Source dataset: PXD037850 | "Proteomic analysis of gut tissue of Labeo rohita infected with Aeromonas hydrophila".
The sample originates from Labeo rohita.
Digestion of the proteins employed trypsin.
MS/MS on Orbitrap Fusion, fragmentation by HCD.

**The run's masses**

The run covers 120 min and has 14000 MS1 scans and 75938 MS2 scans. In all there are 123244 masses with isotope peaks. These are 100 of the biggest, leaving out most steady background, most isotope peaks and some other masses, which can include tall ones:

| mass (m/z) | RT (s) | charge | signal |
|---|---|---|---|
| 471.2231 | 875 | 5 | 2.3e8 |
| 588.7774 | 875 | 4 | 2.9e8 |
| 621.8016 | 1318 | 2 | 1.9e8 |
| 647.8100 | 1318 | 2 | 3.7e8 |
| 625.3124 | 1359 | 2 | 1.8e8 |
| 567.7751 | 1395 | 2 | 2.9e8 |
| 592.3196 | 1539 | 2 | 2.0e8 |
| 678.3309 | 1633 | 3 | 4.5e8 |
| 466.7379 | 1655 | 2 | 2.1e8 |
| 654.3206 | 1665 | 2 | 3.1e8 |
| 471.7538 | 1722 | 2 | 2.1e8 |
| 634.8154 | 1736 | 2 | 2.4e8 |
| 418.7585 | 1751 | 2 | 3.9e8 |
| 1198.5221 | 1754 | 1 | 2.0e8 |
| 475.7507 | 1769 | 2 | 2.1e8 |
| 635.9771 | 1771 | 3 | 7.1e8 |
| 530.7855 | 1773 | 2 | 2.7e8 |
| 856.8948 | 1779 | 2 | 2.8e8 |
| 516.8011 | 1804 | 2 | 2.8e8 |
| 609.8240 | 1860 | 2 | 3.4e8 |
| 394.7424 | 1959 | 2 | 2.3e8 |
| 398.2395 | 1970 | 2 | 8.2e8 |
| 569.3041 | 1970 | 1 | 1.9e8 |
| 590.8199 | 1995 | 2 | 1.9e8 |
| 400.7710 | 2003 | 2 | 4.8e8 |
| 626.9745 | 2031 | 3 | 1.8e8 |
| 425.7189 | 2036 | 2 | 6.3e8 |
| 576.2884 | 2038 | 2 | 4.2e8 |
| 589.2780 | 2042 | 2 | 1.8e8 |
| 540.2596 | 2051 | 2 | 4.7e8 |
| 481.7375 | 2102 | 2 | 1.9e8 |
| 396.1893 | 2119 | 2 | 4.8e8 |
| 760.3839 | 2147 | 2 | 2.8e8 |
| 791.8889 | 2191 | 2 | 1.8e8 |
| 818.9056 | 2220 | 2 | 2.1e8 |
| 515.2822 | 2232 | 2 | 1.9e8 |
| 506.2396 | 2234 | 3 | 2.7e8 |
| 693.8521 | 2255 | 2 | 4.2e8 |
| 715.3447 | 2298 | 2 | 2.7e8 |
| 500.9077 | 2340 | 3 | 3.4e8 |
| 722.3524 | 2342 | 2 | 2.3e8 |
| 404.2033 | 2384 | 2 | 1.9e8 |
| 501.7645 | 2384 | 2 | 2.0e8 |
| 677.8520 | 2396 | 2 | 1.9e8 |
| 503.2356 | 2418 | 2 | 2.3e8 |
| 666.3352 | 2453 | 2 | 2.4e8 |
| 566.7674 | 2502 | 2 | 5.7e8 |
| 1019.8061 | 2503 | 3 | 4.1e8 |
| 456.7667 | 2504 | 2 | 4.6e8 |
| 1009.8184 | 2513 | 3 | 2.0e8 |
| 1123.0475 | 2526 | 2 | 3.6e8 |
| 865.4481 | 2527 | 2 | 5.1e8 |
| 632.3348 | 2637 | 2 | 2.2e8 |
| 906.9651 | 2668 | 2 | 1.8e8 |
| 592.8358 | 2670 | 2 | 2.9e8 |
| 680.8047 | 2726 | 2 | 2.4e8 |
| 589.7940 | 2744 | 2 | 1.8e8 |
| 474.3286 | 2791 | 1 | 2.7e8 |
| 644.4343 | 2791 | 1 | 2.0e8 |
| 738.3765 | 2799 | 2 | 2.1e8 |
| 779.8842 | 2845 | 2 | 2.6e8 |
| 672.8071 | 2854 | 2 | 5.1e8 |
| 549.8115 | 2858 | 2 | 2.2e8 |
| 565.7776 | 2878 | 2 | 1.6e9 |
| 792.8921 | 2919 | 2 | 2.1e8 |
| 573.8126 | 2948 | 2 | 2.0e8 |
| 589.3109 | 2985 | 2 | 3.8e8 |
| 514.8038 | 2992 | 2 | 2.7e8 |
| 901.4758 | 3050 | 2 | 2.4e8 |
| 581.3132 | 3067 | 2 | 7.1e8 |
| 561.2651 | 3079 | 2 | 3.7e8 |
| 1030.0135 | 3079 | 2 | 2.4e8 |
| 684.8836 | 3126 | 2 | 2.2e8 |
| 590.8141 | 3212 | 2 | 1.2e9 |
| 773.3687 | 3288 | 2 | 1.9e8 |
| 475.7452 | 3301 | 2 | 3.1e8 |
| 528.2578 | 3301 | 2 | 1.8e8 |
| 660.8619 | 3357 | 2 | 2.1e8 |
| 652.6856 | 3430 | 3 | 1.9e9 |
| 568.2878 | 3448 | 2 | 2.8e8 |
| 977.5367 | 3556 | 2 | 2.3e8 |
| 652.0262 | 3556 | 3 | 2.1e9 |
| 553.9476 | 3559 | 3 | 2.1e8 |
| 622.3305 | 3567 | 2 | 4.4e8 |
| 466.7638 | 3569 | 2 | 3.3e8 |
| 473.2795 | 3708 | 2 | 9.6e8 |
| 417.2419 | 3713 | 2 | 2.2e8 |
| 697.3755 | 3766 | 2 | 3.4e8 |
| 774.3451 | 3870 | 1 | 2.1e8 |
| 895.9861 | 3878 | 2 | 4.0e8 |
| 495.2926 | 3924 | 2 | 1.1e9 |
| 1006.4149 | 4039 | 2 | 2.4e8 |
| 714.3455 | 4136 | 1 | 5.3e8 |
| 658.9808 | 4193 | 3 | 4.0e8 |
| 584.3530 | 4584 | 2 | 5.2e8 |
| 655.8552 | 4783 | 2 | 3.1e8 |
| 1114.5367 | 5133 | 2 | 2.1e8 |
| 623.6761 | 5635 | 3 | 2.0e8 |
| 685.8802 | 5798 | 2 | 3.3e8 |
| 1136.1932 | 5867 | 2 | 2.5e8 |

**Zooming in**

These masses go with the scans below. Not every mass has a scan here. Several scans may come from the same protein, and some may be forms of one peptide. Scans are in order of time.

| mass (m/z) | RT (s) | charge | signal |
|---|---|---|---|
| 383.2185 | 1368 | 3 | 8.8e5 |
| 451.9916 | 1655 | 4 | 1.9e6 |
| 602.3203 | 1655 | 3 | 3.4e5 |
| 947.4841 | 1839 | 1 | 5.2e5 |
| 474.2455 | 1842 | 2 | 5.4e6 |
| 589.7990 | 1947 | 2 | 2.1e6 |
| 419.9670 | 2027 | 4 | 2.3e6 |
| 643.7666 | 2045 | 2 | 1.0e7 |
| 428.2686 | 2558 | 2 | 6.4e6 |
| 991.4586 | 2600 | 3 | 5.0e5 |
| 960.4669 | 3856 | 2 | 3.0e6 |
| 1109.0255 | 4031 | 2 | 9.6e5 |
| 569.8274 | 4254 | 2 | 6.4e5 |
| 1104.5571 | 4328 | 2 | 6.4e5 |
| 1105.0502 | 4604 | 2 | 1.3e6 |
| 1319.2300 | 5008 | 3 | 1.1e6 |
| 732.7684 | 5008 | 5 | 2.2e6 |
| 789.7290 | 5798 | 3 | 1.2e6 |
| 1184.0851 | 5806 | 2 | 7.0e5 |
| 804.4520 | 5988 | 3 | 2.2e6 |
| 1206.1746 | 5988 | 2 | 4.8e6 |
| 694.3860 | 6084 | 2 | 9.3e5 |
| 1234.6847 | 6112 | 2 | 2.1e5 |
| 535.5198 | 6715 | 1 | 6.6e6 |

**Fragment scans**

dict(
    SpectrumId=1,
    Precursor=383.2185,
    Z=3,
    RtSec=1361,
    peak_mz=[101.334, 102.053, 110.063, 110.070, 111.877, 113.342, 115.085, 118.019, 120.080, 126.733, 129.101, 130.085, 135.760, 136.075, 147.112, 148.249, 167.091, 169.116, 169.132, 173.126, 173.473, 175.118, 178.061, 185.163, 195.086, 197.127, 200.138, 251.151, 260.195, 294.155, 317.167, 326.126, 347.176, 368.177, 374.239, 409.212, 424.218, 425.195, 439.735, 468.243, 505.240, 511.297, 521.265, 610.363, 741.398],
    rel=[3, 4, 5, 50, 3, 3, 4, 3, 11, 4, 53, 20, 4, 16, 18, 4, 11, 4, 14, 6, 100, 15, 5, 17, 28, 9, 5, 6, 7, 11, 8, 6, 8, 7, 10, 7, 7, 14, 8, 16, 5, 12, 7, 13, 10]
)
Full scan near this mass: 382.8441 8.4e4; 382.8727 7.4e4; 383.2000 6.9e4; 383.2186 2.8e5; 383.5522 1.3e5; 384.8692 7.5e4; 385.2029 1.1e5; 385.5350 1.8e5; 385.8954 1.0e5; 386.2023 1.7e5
Proposed peptides:
1. IVGHMVHNLK - 99%
From: acetyl-CoA C-acetyltransferase (ROHU_007598, A0A498MP51)
Matched peaks:
mz,ion
147.11,y1
260.20,y2
374.24,y3
511.30,y4
610.36,y5
741.40,y6
439.74,y7^2
468.24,y8^2
129.10,y1-H2O
130.09,y1-NH3
185.16,a2
294.16,internal VGH
326.13,internal GHM
425.20,internal VGHM
110.07,H immonium

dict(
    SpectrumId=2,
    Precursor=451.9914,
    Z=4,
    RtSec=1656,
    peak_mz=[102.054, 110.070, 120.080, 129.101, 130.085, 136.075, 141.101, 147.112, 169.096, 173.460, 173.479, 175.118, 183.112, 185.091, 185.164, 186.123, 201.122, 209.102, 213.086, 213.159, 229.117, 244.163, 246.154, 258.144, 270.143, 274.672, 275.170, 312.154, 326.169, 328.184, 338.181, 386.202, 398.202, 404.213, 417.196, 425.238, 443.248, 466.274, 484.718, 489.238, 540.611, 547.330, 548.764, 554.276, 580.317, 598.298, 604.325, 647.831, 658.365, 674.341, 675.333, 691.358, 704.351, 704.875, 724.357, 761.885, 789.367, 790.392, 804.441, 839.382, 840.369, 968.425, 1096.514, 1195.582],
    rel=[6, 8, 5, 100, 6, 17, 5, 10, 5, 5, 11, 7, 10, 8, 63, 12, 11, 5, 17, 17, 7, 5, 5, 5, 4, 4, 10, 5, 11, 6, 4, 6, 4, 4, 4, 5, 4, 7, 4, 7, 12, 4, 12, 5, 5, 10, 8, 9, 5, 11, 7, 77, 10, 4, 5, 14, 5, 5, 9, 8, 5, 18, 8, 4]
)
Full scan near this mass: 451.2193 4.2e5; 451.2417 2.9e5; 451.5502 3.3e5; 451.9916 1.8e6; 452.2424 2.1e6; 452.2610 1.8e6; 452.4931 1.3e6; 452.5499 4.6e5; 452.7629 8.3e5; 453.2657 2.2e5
Proposed peptides:
1. GKPDIVVKEDEEYRK - 99%
From: acetyl-CoA C-acetyltransferase (ROHU_007598, A0A498MP51)
Matched peaks:
mz,ion
147.11,y1
466.27,y3
724.36,y5
839.38,y6
968.43,y7
484.72,y7^2
1096.51,y8
548.76,y8^2
1195.58,y9
598.30,y9^2
647.83,y10^2
761.89,y12^2
540.61,y13^3
186.12,b2
398.20,b4
404.21,b11^3
129.10,y1-H2O
130.09,y1-NH3
169.10,b2-NH3
326.17,internal PDI
328.18,internal DIV
425.24,internal PDIV
102.05,E immonium
136.08,Y immonium

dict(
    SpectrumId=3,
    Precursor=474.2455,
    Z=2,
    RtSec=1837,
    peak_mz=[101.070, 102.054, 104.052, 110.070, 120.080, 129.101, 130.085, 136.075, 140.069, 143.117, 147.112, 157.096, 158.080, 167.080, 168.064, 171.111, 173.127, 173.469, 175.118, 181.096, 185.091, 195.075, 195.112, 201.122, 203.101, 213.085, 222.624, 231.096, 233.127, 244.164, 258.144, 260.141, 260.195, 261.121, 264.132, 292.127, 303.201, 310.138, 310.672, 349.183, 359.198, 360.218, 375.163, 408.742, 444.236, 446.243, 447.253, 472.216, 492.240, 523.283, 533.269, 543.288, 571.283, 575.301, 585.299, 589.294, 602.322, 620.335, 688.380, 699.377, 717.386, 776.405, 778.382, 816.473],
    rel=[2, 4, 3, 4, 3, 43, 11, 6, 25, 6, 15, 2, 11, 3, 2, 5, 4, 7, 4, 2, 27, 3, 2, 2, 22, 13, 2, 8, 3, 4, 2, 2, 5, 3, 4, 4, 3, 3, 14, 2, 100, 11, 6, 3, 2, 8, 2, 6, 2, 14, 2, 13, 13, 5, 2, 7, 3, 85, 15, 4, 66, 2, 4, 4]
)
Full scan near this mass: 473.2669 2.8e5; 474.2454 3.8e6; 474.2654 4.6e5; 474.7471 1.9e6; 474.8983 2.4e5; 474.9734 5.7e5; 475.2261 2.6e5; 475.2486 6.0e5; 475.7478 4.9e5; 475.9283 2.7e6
Proposed peptides:
1. ETPPYGGVK - 99%
From: acetyl-CoA C-acetyltransferase (ROHU_007598, A0A498MP51)
Matched peaks:
mz,ion
147.11,y1
303.20,y3
360.22,y4
523.28,y5
620.34,y6
310.67,y6^2
717.39,y7
359.20,y7^2
231.10,b2
129.10,y1-H2O
130.09,y1-NH3
213.09,b2-H2O
310.14,b3-H2O
102.05,a1
203.10,a2
157.10,internal GV
195.11,internal PP
233.13,internal PY-CO
261.12,internal PY
375.16,internal PYGG
472.22,internal PPYGG
571.28,internal PPYGGV
136.08,Y immonium

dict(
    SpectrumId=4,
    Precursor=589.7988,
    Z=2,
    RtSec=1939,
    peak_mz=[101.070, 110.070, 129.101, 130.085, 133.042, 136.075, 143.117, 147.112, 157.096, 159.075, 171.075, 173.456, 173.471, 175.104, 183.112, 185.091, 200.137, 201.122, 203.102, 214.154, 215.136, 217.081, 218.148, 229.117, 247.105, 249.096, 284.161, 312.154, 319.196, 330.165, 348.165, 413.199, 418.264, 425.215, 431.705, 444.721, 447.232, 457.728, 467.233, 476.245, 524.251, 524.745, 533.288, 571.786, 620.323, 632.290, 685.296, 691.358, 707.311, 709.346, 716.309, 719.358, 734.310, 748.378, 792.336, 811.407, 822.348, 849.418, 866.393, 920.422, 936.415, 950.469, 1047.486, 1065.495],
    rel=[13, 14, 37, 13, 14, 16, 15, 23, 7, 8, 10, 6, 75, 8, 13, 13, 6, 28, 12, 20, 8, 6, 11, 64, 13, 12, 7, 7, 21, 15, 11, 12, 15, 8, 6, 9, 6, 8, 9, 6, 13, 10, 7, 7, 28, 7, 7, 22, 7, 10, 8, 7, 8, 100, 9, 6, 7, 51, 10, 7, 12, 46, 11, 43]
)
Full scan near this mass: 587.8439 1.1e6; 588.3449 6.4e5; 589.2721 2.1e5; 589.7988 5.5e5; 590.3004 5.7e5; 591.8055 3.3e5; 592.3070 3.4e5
Proposed peptides:
1. IDTTGASDVTAK - 99%
From: a variant or close relative of Lysozyme g (ROHU_011114, A0A498LNU9)
Matched peaks:
mz,ion
147.11,y1
218.15,y2
319.20,y3
418.26,y4
533.29,y5
620.32,y6
691.36,y7
748.38,y8
849.42,y9
425.22,y9^2
950.47,y10
1065.50,y11
229.12,b2
330.17,b3
129.10,y1-H2O
130.09,y1-NH3
200.14,y2-H2O
467.23,y10-NH3^2
1047.49,y11-H2O
524.25,y11-H2O^2
524.75,y11-NH3^2
312.15,b3-H2O
413.20,b4-H2O
201.12,a2
159.08,internal TG
185.09,internal TT-H2O
203.10,internal TT
217.08,internal DT

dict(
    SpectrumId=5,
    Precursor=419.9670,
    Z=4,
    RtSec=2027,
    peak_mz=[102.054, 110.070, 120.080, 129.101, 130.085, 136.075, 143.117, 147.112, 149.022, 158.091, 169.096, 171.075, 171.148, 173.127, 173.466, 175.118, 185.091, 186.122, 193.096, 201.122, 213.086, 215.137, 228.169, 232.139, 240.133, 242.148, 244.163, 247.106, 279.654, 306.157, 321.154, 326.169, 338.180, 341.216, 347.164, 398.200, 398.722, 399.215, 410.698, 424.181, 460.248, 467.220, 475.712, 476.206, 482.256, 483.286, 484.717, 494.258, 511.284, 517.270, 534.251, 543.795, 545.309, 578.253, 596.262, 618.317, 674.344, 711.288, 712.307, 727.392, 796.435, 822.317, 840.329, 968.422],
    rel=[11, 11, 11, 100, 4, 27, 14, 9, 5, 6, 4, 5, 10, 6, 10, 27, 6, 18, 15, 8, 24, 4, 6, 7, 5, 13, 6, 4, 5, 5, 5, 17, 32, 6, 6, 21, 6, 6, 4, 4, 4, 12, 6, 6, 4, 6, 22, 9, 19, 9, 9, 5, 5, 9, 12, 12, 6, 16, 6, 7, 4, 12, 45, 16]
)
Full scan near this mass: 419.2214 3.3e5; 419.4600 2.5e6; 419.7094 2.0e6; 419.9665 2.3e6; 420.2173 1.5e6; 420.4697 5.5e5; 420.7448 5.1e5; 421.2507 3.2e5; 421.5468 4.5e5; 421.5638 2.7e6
Compared with scan 2, the neutral mass is about 128.10 Da lighter. Recurring here: scan 2's b2 and b4. Shifted by that mass: that scan's y3 to 338.18 (y2 here), y5 to 596.26 (y4 here), y6 to 711.29 (y5 here), y7 to 840.33 (y6 here), y8 to 968.42 (y7 here).
Proposed peptides:
1. GKPDIVVKEDEEYR - 98%
From: acetyl-CoA C-acetyltransferase (ROHU_007598, A0A498MP51)
Matched peaks:
mz,ion
175.12,y1
338.18,y2
467.22,y3
596.26,y4
711.29,y5
840.33,y6
968.42,y7
484.72,y7^2
534.25,y8^2
186.12,b2
398.20,b4
511.28,b5
158.09,y1-NH3
321.15,y2-NH3
578.25,y4-H2O
822.32,y6-H2O
475.71,y7-H2O^2
476.21,y7-NH3^2
169.10,b2-NH3
494.26,b5-NH3
483.29,a5
185.09,internal PD-CO
213.09,internal PD
228.17,internal VK
326.17,internal PDI
102.05,E immonium
136.08,Y immonium

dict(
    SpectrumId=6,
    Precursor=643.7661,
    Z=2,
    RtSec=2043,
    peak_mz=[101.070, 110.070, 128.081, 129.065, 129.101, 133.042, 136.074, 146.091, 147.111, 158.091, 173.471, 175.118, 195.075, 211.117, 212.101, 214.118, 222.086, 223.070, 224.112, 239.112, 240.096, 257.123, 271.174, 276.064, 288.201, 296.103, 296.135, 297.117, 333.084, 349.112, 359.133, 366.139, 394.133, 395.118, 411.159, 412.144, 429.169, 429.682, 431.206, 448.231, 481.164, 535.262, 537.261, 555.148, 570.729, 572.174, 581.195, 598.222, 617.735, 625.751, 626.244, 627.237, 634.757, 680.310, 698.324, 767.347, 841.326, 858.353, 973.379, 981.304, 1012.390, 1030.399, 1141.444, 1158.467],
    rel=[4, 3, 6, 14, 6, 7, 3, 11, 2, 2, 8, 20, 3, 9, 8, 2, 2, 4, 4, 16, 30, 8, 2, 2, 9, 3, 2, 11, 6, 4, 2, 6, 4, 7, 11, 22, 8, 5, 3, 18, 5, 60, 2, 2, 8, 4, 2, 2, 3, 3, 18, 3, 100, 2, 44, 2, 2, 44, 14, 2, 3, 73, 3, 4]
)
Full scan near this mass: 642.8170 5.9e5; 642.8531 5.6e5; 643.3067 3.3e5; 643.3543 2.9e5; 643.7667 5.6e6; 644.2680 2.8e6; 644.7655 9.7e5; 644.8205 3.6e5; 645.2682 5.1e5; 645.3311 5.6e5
Proposed peptides:
1. QQGDC(+57.02)YSC(+57.02)LR - 99%
From: Barrier-to-autointegration factor (ROHU_020552, A0A498MYH6)
Matched peaks:
mz,ion
175.12,y1
288.20,y2
448.23,y3
535.26,y4
698.32,y5
858.35,y6
429.68,y6^2
973.38,y7
1030.40,y8
1158.47,y9
257.12,b2
429.17,b4
158.09,y1-NH3
271.17,y2-NH3
431.21,y3-NH3
680.31,y5-H2O
841.33,y6-NH3
1012.39,y8-H2O
570.73,y9-H2O^2
239.11,b2-H2O
240.10,b2-NH3
296.14,b3-H2O
297.12,b3-NH3
411.16,b4-H2O
412.14,b4-NH3
572.17,b5-NH3
981.30,b8-H2O
101.07,a1
634.76,p-H2O^2
276.06,internal DC(+57.02)
333.08,internal GDC(+57.02)
133.04,C(cam) immonium
136.07,Y immonium

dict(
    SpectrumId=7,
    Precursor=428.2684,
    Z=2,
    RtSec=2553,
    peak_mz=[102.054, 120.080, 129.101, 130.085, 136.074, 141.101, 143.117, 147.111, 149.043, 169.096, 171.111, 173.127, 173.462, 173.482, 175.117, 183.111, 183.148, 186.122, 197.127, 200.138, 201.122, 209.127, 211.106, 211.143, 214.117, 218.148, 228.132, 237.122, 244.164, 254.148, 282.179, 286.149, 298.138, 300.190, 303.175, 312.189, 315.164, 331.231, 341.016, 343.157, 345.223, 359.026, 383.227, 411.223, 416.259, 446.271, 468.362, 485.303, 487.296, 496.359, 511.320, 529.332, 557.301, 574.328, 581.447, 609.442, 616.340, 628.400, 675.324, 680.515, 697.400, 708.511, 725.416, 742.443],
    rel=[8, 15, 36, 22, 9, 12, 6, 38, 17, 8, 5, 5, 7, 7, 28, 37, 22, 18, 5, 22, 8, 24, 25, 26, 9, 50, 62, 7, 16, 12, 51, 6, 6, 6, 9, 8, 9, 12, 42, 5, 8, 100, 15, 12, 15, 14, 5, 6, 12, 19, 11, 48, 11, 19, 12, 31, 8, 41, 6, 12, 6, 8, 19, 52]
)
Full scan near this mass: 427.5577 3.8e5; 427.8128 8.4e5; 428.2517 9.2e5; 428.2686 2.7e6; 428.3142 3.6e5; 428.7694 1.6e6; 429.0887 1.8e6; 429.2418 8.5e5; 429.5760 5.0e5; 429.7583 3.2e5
Proposed peptides:
1. LNVTPLAK - 99%
From: acetyl-CoA C-acetyltransferase (ROHU_007598, A0A498MP51)
Matched peaks:
mz,ion
147.11,y1
218.15,y2
331.23,y3
529.33,y5
628.40,y6
742.44,y7
228.13,b2
129.10,y1-H2O
130.09,y1-NH3
201.12,y2-NH3
511.32,y5-H2O
725.42,y7-NH3
211.11,b2-NH3
411.22,b4-NH3
200.14,a2
282.18,internal PLA
312.19,internal TPL
315.16,internal NVT
383.23,internal TPLA

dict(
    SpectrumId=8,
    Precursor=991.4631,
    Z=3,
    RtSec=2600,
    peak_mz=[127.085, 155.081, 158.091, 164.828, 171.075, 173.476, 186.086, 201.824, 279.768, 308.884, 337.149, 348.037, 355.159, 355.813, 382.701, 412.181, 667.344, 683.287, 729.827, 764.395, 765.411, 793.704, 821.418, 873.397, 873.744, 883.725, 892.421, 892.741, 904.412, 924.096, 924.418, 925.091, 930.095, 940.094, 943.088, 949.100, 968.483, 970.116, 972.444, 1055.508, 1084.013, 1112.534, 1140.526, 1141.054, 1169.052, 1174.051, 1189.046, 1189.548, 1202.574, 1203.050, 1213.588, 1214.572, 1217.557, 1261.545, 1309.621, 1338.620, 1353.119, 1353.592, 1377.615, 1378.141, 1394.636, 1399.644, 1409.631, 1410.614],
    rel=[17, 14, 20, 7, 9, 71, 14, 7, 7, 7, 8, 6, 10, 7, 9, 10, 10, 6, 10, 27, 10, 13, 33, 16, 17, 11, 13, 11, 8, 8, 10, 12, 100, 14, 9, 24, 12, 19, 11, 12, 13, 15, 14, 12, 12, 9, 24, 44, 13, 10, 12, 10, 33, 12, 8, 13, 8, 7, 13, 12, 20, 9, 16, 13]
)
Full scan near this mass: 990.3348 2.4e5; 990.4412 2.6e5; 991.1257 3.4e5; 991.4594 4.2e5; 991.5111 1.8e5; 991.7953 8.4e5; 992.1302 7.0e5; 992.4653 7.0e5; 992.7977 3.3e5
Proposed peptides: unknown

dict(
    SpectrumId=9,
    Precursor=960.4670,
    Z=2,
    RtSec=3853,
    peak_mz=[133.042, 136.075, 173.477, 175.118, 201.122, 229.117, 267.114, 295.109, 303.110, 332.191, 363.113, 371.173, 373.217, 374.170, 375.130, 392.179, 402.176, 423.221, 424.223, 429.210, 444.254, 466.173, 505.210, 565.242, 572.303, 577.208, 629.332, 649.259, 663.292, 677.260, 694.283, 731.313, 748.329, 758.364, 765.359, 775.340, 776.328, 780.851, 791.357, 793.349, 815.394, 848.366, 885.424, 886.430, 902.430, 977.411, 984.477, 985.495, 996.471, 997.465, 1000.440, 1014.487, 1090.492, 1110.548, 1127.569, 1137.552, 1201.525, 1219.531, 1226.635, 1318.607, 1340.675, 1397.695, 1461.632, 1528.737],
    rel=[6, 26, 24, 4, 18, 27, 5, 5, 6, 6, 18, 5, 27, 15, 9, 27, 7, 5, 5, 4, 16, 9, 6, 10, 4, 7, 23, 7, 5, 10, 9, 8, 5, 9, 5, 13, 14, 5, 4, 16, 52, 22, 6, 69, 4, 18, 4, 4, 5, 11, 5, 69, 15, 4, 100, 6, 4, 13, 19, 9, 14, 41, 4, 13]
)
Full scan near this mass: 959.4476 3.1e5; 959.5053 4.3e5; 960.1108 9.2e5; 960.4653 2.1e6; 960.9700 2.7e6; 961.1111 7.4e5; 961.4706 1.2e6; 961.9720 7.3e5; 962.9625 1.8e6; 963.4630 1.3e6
Proposed peptides:
1. EVYMGNVLQAGEGQAPTR - 99%
From: acetyl-CoA C-acetyltransferase (ROHU_007598, A0A498MP51)
Matched peaks:
mz,ion
175.12,y1
373.22,y3
444.25,y4
629.33,y6
815.39,y8
886.43,y9
1014.49,y10
1127.57,y11
1226.64,y12
1340.68,y13
1397.70,y14
1528.74,y15
229.12,b2
392.18,b3
694.28,b6
793.35,b7
996.47,y10-H2O
997.47,y10-NH3
1110.55,y11-NH3
374.17,b3-H2O
505.21,b4-H2O
677.26,b6-NH3
775.34,b7-H2O
776.33,b7-NH3
201.12,a2
765.36,a7
267.11,internal YM-CO
295.11,internal YM
303.11,internal MGN
402.18,internal MGNV
466.17,internal YMGN
136.08,Y immonium
Probable co-eluting peptide: MAC(+57.02)VDPSTKDELNVVEIEGQDSEGQK/3 at m/z 960.11, with y3 332.19, b3 363.11, b5 577.21, y6 663.29, y8 848.37, y9 977.41, y10 1090.49, y11 1219.53, y12 1318.61, b13 1461.63

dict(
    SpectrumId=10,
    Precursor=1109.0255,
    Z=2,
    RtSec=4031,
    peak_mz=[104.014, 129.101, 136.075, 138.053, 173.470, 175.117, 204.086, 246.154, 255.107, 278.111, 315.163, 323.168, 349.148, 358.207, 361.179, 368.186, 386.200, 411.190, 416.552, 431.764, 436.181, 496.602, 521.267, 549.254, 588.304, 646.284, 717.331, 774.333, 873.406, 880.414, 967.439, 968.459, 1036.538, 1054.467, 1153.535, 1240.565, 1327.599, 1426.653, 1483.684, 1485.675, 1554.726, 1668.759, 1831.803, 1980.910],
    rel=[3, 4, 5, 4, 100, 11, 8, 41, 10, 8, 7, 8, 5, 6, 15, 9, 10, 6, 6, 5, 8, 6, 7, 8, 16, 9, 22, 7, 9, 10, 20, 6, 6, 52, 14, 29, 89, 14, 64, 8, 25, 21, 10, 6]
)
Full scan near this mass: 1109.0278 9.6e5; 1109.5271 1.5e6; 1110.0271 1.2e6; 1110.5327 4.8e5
Proposed peptides:
1. GGISAYNAGVSSVSSYENIDAR - 99%
From: Lysozyme g (ROHU_011114, A0A498LNU9)
Matched peaks:
mz,ion
175.12,y1
246.15,y2
361.18,y3
588.30,y5
880.41,y7
967.44,y8
1054.47,y9
1153.54,y10
1240.57,y11
1327.60,y12
1483.68,y14
1554.73,y15
1668.76,y16
315.16,b4
386.20,b5
368.19,b5-H2O
774.33,b9-NH3
873.41,b10-NH3
358.21,a5
278.11,internal YN
349.15,internal AYN
436.18,internal SAYN
136.08,Y immonium

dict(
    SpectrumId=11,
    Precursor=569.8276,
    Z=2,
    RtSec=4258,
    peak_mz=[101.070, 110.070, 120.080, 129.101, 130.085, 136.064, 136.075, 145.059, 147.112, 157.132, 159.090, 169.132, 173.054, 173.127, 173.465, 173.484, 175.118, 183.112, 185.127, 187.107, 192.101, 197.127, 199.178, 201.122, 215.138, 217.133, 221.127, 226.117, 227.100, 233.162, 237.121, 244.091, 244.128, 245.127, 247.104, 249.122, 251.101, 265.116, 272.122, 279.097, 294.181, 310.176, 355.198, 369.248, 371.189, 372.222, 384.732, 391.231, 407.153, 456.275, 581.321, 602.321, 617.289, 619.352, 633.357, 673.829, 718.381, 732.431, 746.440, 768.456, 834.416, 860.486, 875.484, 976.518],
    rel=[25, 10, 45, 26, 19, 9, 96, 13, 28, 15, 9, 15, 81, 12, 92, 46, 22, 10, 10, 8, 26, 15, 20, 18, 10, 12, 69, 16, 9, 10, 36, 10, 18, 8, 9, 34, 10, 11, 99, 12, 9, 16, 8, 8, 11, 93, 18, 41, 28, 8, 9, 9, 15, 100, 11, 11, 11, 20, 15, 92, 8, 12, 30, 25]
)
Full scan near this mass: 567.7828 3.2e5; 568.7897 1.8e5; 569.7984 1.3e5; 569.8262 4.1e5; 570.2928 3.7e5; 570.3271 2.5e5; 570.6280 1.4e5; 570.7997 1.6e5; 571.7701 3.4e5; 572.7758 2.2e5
Proposed peptides:
1. (+43.01)-EVVPVSIPQK - 90%
From: acetyl-CoA C-acetyltransferase (ROHU_007598, A0A498MP51)
Matched peaks:
mz,ion
147.11,y1
372.22,y3
768.46,y7
384.73,y7^2
173.05,b1
272.12,b2
371.19,b3
129.10,y1-H2O
130.09,y1-NH3
355.20,y3-NH3
145.06,a1
244.13,a2
101.07,Q immonium

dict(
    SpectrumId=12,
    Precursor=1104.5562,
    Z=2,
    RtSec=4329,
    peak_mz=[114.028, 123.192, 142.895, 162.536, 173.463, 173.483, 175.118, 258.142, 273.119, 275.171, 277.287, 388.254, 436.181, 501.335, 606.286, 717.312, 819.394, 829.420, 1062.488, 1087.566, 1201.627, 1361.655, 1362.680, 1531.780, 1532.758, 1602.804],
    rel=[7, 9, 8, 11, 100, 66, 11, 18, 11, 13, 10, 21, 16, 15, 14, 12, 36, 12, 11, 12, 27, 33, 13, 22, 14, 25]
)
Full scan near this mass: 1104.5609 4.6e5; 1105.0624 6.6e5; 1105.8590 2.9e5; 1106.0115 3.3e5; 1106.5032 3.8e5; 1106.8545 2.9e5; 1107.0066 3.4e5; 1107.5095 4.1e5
Proposed peptides:
1. SGQYGLAGIC(+57.02)NGGGGASSILIQK - 90%
From: acetyl-CoA C-acetyltransferase (ROHU_007598, A0A498MP51)
Matched peaks:
mz,ion
275.17,y2
388.25,y3
501.34,y4
1531.78,y16
1602.80,y17
273.12,b3
436.18,b4
606.29,b6
258.14,y2-NH3
717.31,b8-NH3
829.42,b9-H2O

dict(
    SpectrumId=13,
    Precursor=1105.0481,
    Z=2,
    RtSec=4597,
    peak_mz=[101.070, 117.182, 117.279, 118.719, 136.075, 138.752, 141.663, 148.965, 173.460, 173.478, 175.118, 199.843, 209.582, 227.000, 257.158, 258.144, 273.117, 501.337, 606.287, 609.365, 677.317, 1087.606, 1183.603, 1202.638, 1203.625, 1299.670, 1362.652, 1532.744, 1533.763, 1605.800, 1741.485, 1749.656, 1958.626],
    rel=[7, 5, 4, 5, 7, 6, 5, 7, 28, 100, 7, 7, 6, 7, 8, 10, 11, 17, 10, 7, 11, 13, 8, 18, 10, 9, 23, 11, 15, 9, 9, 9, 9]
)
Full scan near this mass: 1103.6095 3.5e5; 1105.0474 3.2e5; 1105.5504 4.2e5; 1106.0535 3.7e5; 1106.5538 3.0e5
Against scan 12, this peptide measures about 0.98 Da heavier. Shared peaks include scan 12's b3, b6 and y4. Moved by the same mass: that scan's y16 to 1532.74.
Proposed peptides:
1. SGQYGLAGIC(+57.02)N(+0.98)GGGGASSILIQK - 90%
From: acetyl-CoA C-acetyltransferase (ROHU_007598, A0A498MP51)
Matched peaks:
mz,ion
501.34,y4
1087.61,y12
1202.64,y13
1362.65,y14
1532.74,y16
273.12,b3
606.29,b6
677.32,b7
257.16,y2-H2O
258.14,y2-NH3
101.07,Q immonium
136.08,Y immonium

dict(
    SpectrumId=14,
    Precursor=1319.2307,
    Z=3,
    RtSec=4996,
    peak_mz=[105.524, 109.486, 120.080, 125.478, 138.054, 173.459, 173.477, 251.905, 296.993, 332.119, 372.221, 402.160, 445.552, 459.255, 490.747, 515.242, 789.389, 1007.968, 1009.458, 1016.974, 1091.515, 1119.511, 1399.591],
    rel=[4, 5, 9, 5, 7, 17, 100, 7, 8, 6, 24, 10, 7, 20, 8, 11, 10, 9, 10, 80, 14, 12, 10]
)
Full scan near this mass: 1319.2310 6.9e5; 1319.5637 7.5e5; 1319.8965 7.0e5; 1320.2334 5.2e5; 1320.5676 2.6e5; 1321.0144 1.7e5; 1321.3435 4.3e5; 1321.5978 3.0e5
Proposed peptides: no reliable match
Several fragments fit a peptide of similar m/z: DTNALC(+57.02)EEHNVDGC(+57.02)FC(+57.02)PPGTVFDDISNTGC(+57.02)ISPQK/3 at m/z 1318.90, with y3 372.22, b4 402.16, y4 459.26, b5 515.24, y7 789.39, y10 1091.52

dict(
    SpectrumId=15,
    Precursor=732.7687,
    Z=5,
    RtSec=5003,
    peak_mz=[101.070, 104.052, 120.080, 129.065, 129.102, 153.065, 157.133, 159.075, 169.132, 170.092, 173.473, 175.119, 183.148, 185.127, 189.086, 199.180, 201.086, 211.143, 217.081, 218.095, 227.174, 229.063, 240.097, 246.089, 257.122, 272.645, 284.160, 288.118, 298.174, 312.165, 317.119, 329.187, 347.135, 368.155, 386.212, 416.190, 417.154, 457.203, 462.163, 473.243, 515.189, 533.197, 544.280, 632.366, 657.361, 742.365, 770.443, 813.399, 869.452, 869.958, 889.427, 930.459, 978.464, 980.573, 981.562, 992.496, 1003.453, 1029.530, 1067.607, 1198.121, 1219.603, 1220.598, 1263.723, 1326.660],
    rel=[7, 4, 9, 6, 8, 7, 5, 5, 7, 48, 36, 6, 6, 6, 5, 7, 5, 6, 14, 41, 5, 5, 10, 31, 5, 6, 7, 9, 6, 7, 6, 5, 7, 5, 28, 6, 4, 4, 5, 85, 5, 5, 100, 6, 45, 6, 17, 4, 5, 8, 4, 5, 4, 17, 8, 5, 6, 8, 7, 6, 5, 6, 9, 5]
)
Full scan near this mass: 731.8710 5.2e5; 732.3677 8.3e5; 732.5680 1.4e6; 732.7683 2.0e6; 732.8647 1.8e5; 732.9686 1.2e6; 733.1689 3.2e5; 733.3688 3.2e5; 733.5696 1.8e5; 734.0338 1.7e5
Proposed peptides: no confident match

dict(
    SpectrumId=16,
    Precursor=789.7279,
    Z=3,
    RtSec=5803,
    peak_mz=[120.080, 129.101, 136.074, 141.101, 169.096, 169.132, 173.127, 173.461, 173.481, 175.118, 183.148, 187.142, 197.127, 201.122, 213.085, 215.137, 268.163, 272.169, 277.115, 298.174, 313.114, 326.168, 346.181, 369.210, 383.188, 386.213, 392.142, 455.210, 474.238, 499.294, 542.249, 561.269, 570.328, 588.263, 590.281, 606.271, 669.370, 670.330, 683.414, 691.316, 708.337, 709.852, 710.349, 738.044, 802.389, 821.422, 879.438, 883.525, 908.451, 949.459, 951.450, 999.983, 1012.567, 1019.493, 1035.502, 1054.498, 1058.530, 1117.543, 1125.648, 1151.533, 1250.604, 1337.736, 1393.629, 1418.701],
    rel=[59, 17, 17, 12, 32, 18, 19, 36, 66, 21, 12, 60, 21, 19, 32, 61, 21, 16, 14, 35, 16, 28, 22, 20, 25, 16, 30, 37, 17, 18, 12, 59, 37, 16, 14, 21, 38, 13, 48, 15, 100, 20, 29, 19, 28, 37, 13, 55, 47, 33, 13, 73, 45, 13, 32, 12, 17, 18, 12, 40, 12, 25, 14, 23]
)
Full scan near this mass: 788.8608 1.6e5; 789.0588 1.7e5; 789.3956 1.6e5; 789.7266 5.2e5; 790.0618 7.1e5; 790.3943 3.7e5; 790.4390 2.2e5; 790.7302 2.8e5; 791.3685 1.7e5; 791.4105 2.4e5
Proposed peptides:
1. TLFEDPVFPAVDQSLFSQGNR - 99%
From: Calpain-5-like protein (ROHU_014283, A0A498NTJ9)
Matched peaks:
mz,ion
175.12,y1
346.18,y3
474.24,y4
561.27,y5
708.34,y6
821.42,y7
908.45,y8
1151.53,y10
1250.60,y11
1418.70,y13
709.85,y13^2
215.14,b2
606.27,b5
802.39,b7
949.46,b8
1117.54,b10
691.32,y6-NH3
197.13,b2-H2O
588.26,b5-H2O
187.14,a2
141.10,internal PA-CO
169.10,internal PA
173.13,internal SL-CO
201.12,internal SL
213.09,internal DP
268.16,internal PAV
277.12,internal FE
383.19,internal PAVD
392.14,internal FED
120.08,F immonium
710.35,y13^2 M+1

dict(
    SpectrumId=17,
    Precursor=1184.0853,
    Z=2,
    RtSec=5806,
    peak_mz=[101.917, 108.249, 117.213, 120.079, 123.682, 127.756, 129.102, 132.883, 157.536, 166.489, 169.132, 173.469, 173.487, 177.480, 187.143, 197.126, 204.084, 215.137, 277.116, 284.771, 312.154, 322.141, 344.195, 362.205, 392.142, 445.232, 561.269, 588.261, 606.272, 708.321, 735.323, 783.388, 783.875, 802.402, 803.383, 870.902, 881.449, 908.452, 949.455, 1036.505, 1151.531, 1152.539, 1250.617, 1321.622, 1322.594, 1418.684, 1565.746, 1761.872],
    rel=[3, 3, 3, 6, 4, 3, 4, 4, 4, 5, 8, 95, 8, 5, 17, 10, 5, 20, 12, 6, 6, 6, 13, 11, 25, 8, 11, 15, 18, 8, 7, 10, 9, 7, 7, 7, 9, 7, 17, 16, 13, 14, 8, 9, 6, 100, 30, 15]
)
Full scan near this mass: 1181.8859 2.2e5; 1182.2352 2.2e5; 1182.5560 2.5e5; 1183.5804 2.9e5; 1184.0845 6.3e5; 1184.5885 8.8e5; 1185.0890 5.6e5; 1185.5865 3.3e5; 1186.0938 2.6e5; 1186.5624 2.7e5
The same neutral mass as scan 16, in a different charge state and at about the same time. The peaks in common include scan 16's b5, b7, b8, y5, y8, y10, y11 and y13.
Proposed peptides:
1. TLFEDPVFPAVDQSLFSQGNR - 99%
From: Calpain-5-like protein (ROHU_014283, A0A498NTJ9)
Matched peaks:
mz,ion
561.27,y5
908.45,y8
1036.51,y9
1151.53,y10
1250.62,y11
1321.62,y12
1418.68,y13
1565.75,y14
783.39,y14^2
1761.87,y16
881.45,y16^2
215.14,b2
362.21,b3
606.27,b5
802.40,b7
949.46,b8
197.13,b2-H2O
344.20,b3-H2O
588.26,b5-H2O
187.14,a2
277.12,internal FE
312.15,internal DPV
392.14,internal FED
120.08,F immonium
1152.54,y10 M+1

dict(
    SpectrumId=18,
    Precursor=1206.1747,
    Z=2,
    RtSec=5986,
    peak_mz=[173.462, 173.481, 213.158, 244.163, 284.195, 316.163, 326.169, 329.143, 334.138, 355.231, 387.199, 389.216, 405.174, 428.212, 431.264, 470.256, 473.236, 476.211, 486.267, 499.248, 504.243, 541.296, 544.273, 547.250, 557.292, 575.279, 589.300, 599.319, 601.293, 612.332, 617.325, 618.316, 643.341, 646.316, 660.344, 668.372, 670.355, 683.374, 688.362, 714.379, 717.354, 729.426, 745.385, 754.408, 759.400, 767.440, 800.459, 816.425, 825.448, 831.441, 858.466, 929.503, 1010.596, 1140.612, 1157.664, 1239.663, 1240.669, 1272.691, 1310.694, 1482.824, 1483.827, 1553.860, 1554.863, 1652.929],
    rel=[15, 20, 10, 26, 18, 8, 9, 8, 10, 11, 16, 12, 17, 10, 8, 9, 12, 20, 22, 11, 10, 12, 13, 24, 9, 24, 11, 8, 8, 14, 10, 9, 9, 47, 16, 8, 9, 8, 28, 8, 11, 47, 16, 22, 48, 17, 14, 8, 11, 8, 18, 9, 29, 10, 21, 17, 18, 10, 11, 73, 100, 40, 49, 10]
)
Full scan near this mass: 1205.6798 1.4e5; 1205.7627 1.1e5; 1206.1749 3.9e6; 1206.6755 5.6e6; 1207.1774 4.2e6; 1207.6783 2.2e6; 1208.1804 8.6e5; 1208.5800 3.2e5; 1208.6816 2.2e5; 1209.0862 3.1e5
Proposed peptides:
1. IVAFADAAVAPIDFPIAPAFAVPK - 99%
From: acetyl-CoA C-acetyltransferase (ROHU_007598, A0A498MP51)
Matched peaks:
mz,ion
244.16,y2
729.43,y7
800.46,y8
1010.60,y10
1157.66,y11
1272.69,y12
1482.82,y14
1553.86,y15
1652.93,y16
213.16,b2
284.20,b3
431.26,b4
617.33,b6
688.36,b7
759.40,b8
858.47,b9
929.50,b10
1140.61,y23-H2O^2
599.32,b6-H2O
670.36,b7-H2O
316.16,internal PAF
326.17,internal PID
329.14,internal ADAA
334.14,internal FAD
387.20,internal APAF
389.22,internal VAFA
405.17,internal AFAD
473.24,internal PIDF
486.27,internal PAFAV
683.37,internal PIDFPI
1483.83,y14 M+1
1554.86,y15 M+1

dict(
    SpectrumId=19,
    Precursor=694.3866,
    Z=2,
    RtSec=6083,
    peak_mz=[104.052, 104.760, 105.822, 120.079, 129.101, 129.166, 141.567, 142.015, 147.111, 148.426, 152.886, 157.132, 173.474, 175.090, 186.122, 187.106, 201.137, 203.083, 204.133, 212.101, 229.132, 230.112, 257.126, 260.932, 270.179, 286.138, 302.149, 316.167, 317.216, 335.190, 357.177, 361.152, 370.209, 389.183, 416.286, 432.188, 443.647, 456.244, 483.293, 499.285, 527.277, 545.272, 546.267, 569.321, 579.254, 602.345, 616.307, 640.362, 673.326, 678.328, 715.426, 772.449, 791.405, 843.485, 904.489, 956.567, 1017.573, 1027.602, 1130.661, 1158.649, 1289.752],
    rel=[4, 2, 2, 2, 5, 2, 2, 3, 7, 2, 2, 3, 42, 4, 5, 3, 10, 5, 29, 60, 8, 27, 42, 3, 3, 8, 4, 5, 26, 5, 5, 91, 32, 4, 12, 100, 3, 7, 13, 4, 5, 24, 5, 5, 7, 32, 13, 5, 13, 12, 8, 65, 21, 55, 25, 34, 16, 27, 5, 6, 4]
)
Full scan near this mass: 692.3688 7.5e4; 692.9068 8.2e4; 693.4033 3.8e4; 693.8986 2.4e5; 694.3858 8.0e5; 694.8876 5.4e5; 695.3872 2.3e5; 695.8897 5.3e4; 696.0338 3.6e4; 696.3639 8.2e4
Proposed peptides:
1. (+43.01)-SVMALAGIGEVLGK - 90%
From: Barrier-to-autointegration factor (ROHU_020552, A0A498MYH6)
Matched peaks:
mz,ion
147.11,y1
204.13,y2
317.22,y3
416.29,y4
602.35,y6
715.43,y7
772.45,y8
843.49,y9
956.57,y10
1027.60,y11
1158.65,y12
230.11,b2
361.15,b3
432.19,b4
545.27,b5
616.31,b6
673.33,b7
129.10,y1-H2O
186.12,y2-H2O
187.11,y2-NH3
212.10,b2-H2O
175.09,internal MA-CO
203.08,internal MA
270.18,internal VLG
286.14,internal GEV
302.15,internal VMA
316.17,internal MAL
357.18,internal GIGE
104.05,M immonium

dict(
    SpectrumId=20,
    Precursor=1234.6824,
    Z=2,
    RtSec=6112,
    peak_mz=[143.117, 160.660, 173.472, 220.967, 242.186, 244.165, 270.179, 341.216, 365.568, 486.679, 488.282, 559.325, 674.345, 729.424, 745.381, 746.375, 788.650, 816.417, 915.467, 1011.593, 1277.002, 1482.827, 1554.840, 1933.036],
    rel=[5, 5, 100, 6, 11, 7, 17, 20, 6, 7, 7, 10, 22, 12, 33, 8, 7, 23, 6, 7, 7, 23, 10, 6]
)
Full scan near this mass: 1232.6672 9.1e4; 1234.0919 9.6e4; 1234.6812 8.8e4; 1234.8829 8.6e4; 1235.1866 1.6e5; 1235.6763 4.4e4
Proposed peptides:
1. (+57.02)-IVAFADAAVAPIDFPIAPAFAVPK - 40%
From: acetyl-CoA C-acetyltransferase (ROHU_007598, A0A498MP51), if the peptide is right
Matched peaks:
mz,ion
244.17,y2
729.42,y7
1482.83,y14
270.18,b2
341.22,b3
488.28,b4
559.33,b5
674.35,b6
745.38,b7
816.42,b8
143.12,a1
242.19,a2

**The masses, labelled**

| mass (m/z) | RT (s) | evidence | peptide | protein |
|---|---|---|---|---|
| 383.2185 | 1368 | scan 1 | IVGHMVHNLK | acetyl-CoA C-acetyltransferase (A0A498MP51) |
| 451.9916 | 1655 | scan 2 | GKPDIVVKEDEEYRK | acetyl-CoA C-acetyltransferase (A0A498MP51) |
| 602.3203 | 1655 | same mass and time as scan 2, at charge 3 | GKPDIVVKEDEEYRK | acetyl-CoA C-acetyltransferase (A0A498MP51) |
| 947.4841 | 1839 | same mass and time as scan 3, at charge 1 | ETPPYGGVK | acetyl-CoA C-acetyltransferase (A0A498MP51) |
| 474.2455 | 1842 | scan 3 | ETPPYGGVK | acetyl-CoA C-acetyltransferase (A0A498MP51) |
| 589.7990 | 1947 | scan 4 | IDTTGASDVTAK | a variant or close relative of Lysozyme g (A0A498LNU9) |
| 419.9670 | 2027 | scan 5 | GKPDIVVKEDEEYR | acetyl-CoA C-acetyltransferase (A0A498MP51) |
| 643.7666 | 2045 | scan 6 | QQGDC(+57.02)YSC(+57.02)LR | Barrier-to-autointegration factor (A0A498MYH6) |
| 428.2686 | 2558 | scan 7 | LNVTPLAK | acetyl-CoA C-acetyltransferase (A0A498MP51) |
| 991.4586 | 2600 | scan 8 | no label | - |
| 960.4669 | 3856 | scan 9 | EVYMGNVLQAGEGQAPTR | acetyl-CoA C-acetyltransferase (A0A498MP51) |
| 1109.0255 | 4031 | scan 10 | GGISAYNAGVSSVSSYENIDAR | Lysozyme g (A0A498LNU9) |
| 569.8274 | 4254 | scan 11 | (+43.01)-EVVPVSIPQK | acetyl-CoA C-acetyltransferase (A0A498MP51) |
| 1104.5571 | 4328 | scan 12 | SGQYGLAGIC(+57.02)NGGGGASSILIQK | acetyl-CoA C-acetyltransferase (A0A498MP51) |
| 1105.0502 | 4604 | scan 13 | SGQYGLAGIC(+57.02)N(+0.98)GGGGASSILIQK | acetyl-CoA C-acetyltransferase (A0A498MP51) |
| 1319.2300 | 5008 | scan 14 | no label | - |
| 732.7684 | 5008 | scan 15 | no label | - |
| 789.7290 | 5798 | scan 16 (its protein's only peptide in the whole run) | TLFEDPVFPAVDQSLFSQGNR | Calpain-5-like protein (A0A498NTJ9) (rests on one peptide) |
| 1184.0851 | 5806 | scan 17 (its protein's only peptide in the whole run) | TLFEDPVFPAVDQSLFSQGNR | Calpain-5-like protein (A0A498NTJ9) (rests on one peptide) |
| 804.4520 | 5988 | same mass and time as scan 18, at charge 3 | IVAFADAAVAPIDFPIAPAFAVPK | acetyl-CoA C-acetyltransferase (A0A498MP51) |
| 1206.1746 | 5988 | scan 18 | IVAFADAAVAPIDFPIAPAFAVPK | acetyl-CoA C-acetyltransferase (A0A498MP51) |
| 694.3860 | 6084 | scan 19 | (+43.01)-SVMALAGIGEVLGK | Barrier-to-autointegration factor (A0A498MYH6) |
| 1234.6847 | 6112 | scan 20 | (+57.02)-IVAFADAAVAPIDFPIAPAFAVPK (only a guess) | acetyl-CoA C-acetyltransferase (A0A498MP51), if the peptide is right |
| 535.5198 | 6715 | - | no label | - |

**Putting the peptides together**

- Scans 1, 2, 3, 5, 7, 9, 11, 12, 13 and 18: 9 peptides of acetyl-CoA C-acetyltransferase (ROHU_007598, A0A498MP51). These scans cover residues 88-105, 166-174, 234-258, 304-335 and 394-426 of its 427 residues. Scan 20 may belong here too.
- Scans 4 and 10: 2 peptides of Lysozyme g (ROHU_011114, A0A498LNU9) or of its close relatives.
- Scans 6 and 19: 2 peptides of Barrier-to-autointegration factor (ROHU_020552, A0A498MYH6). These scans cover residues 20-33 and 74-83 of its 90 residues.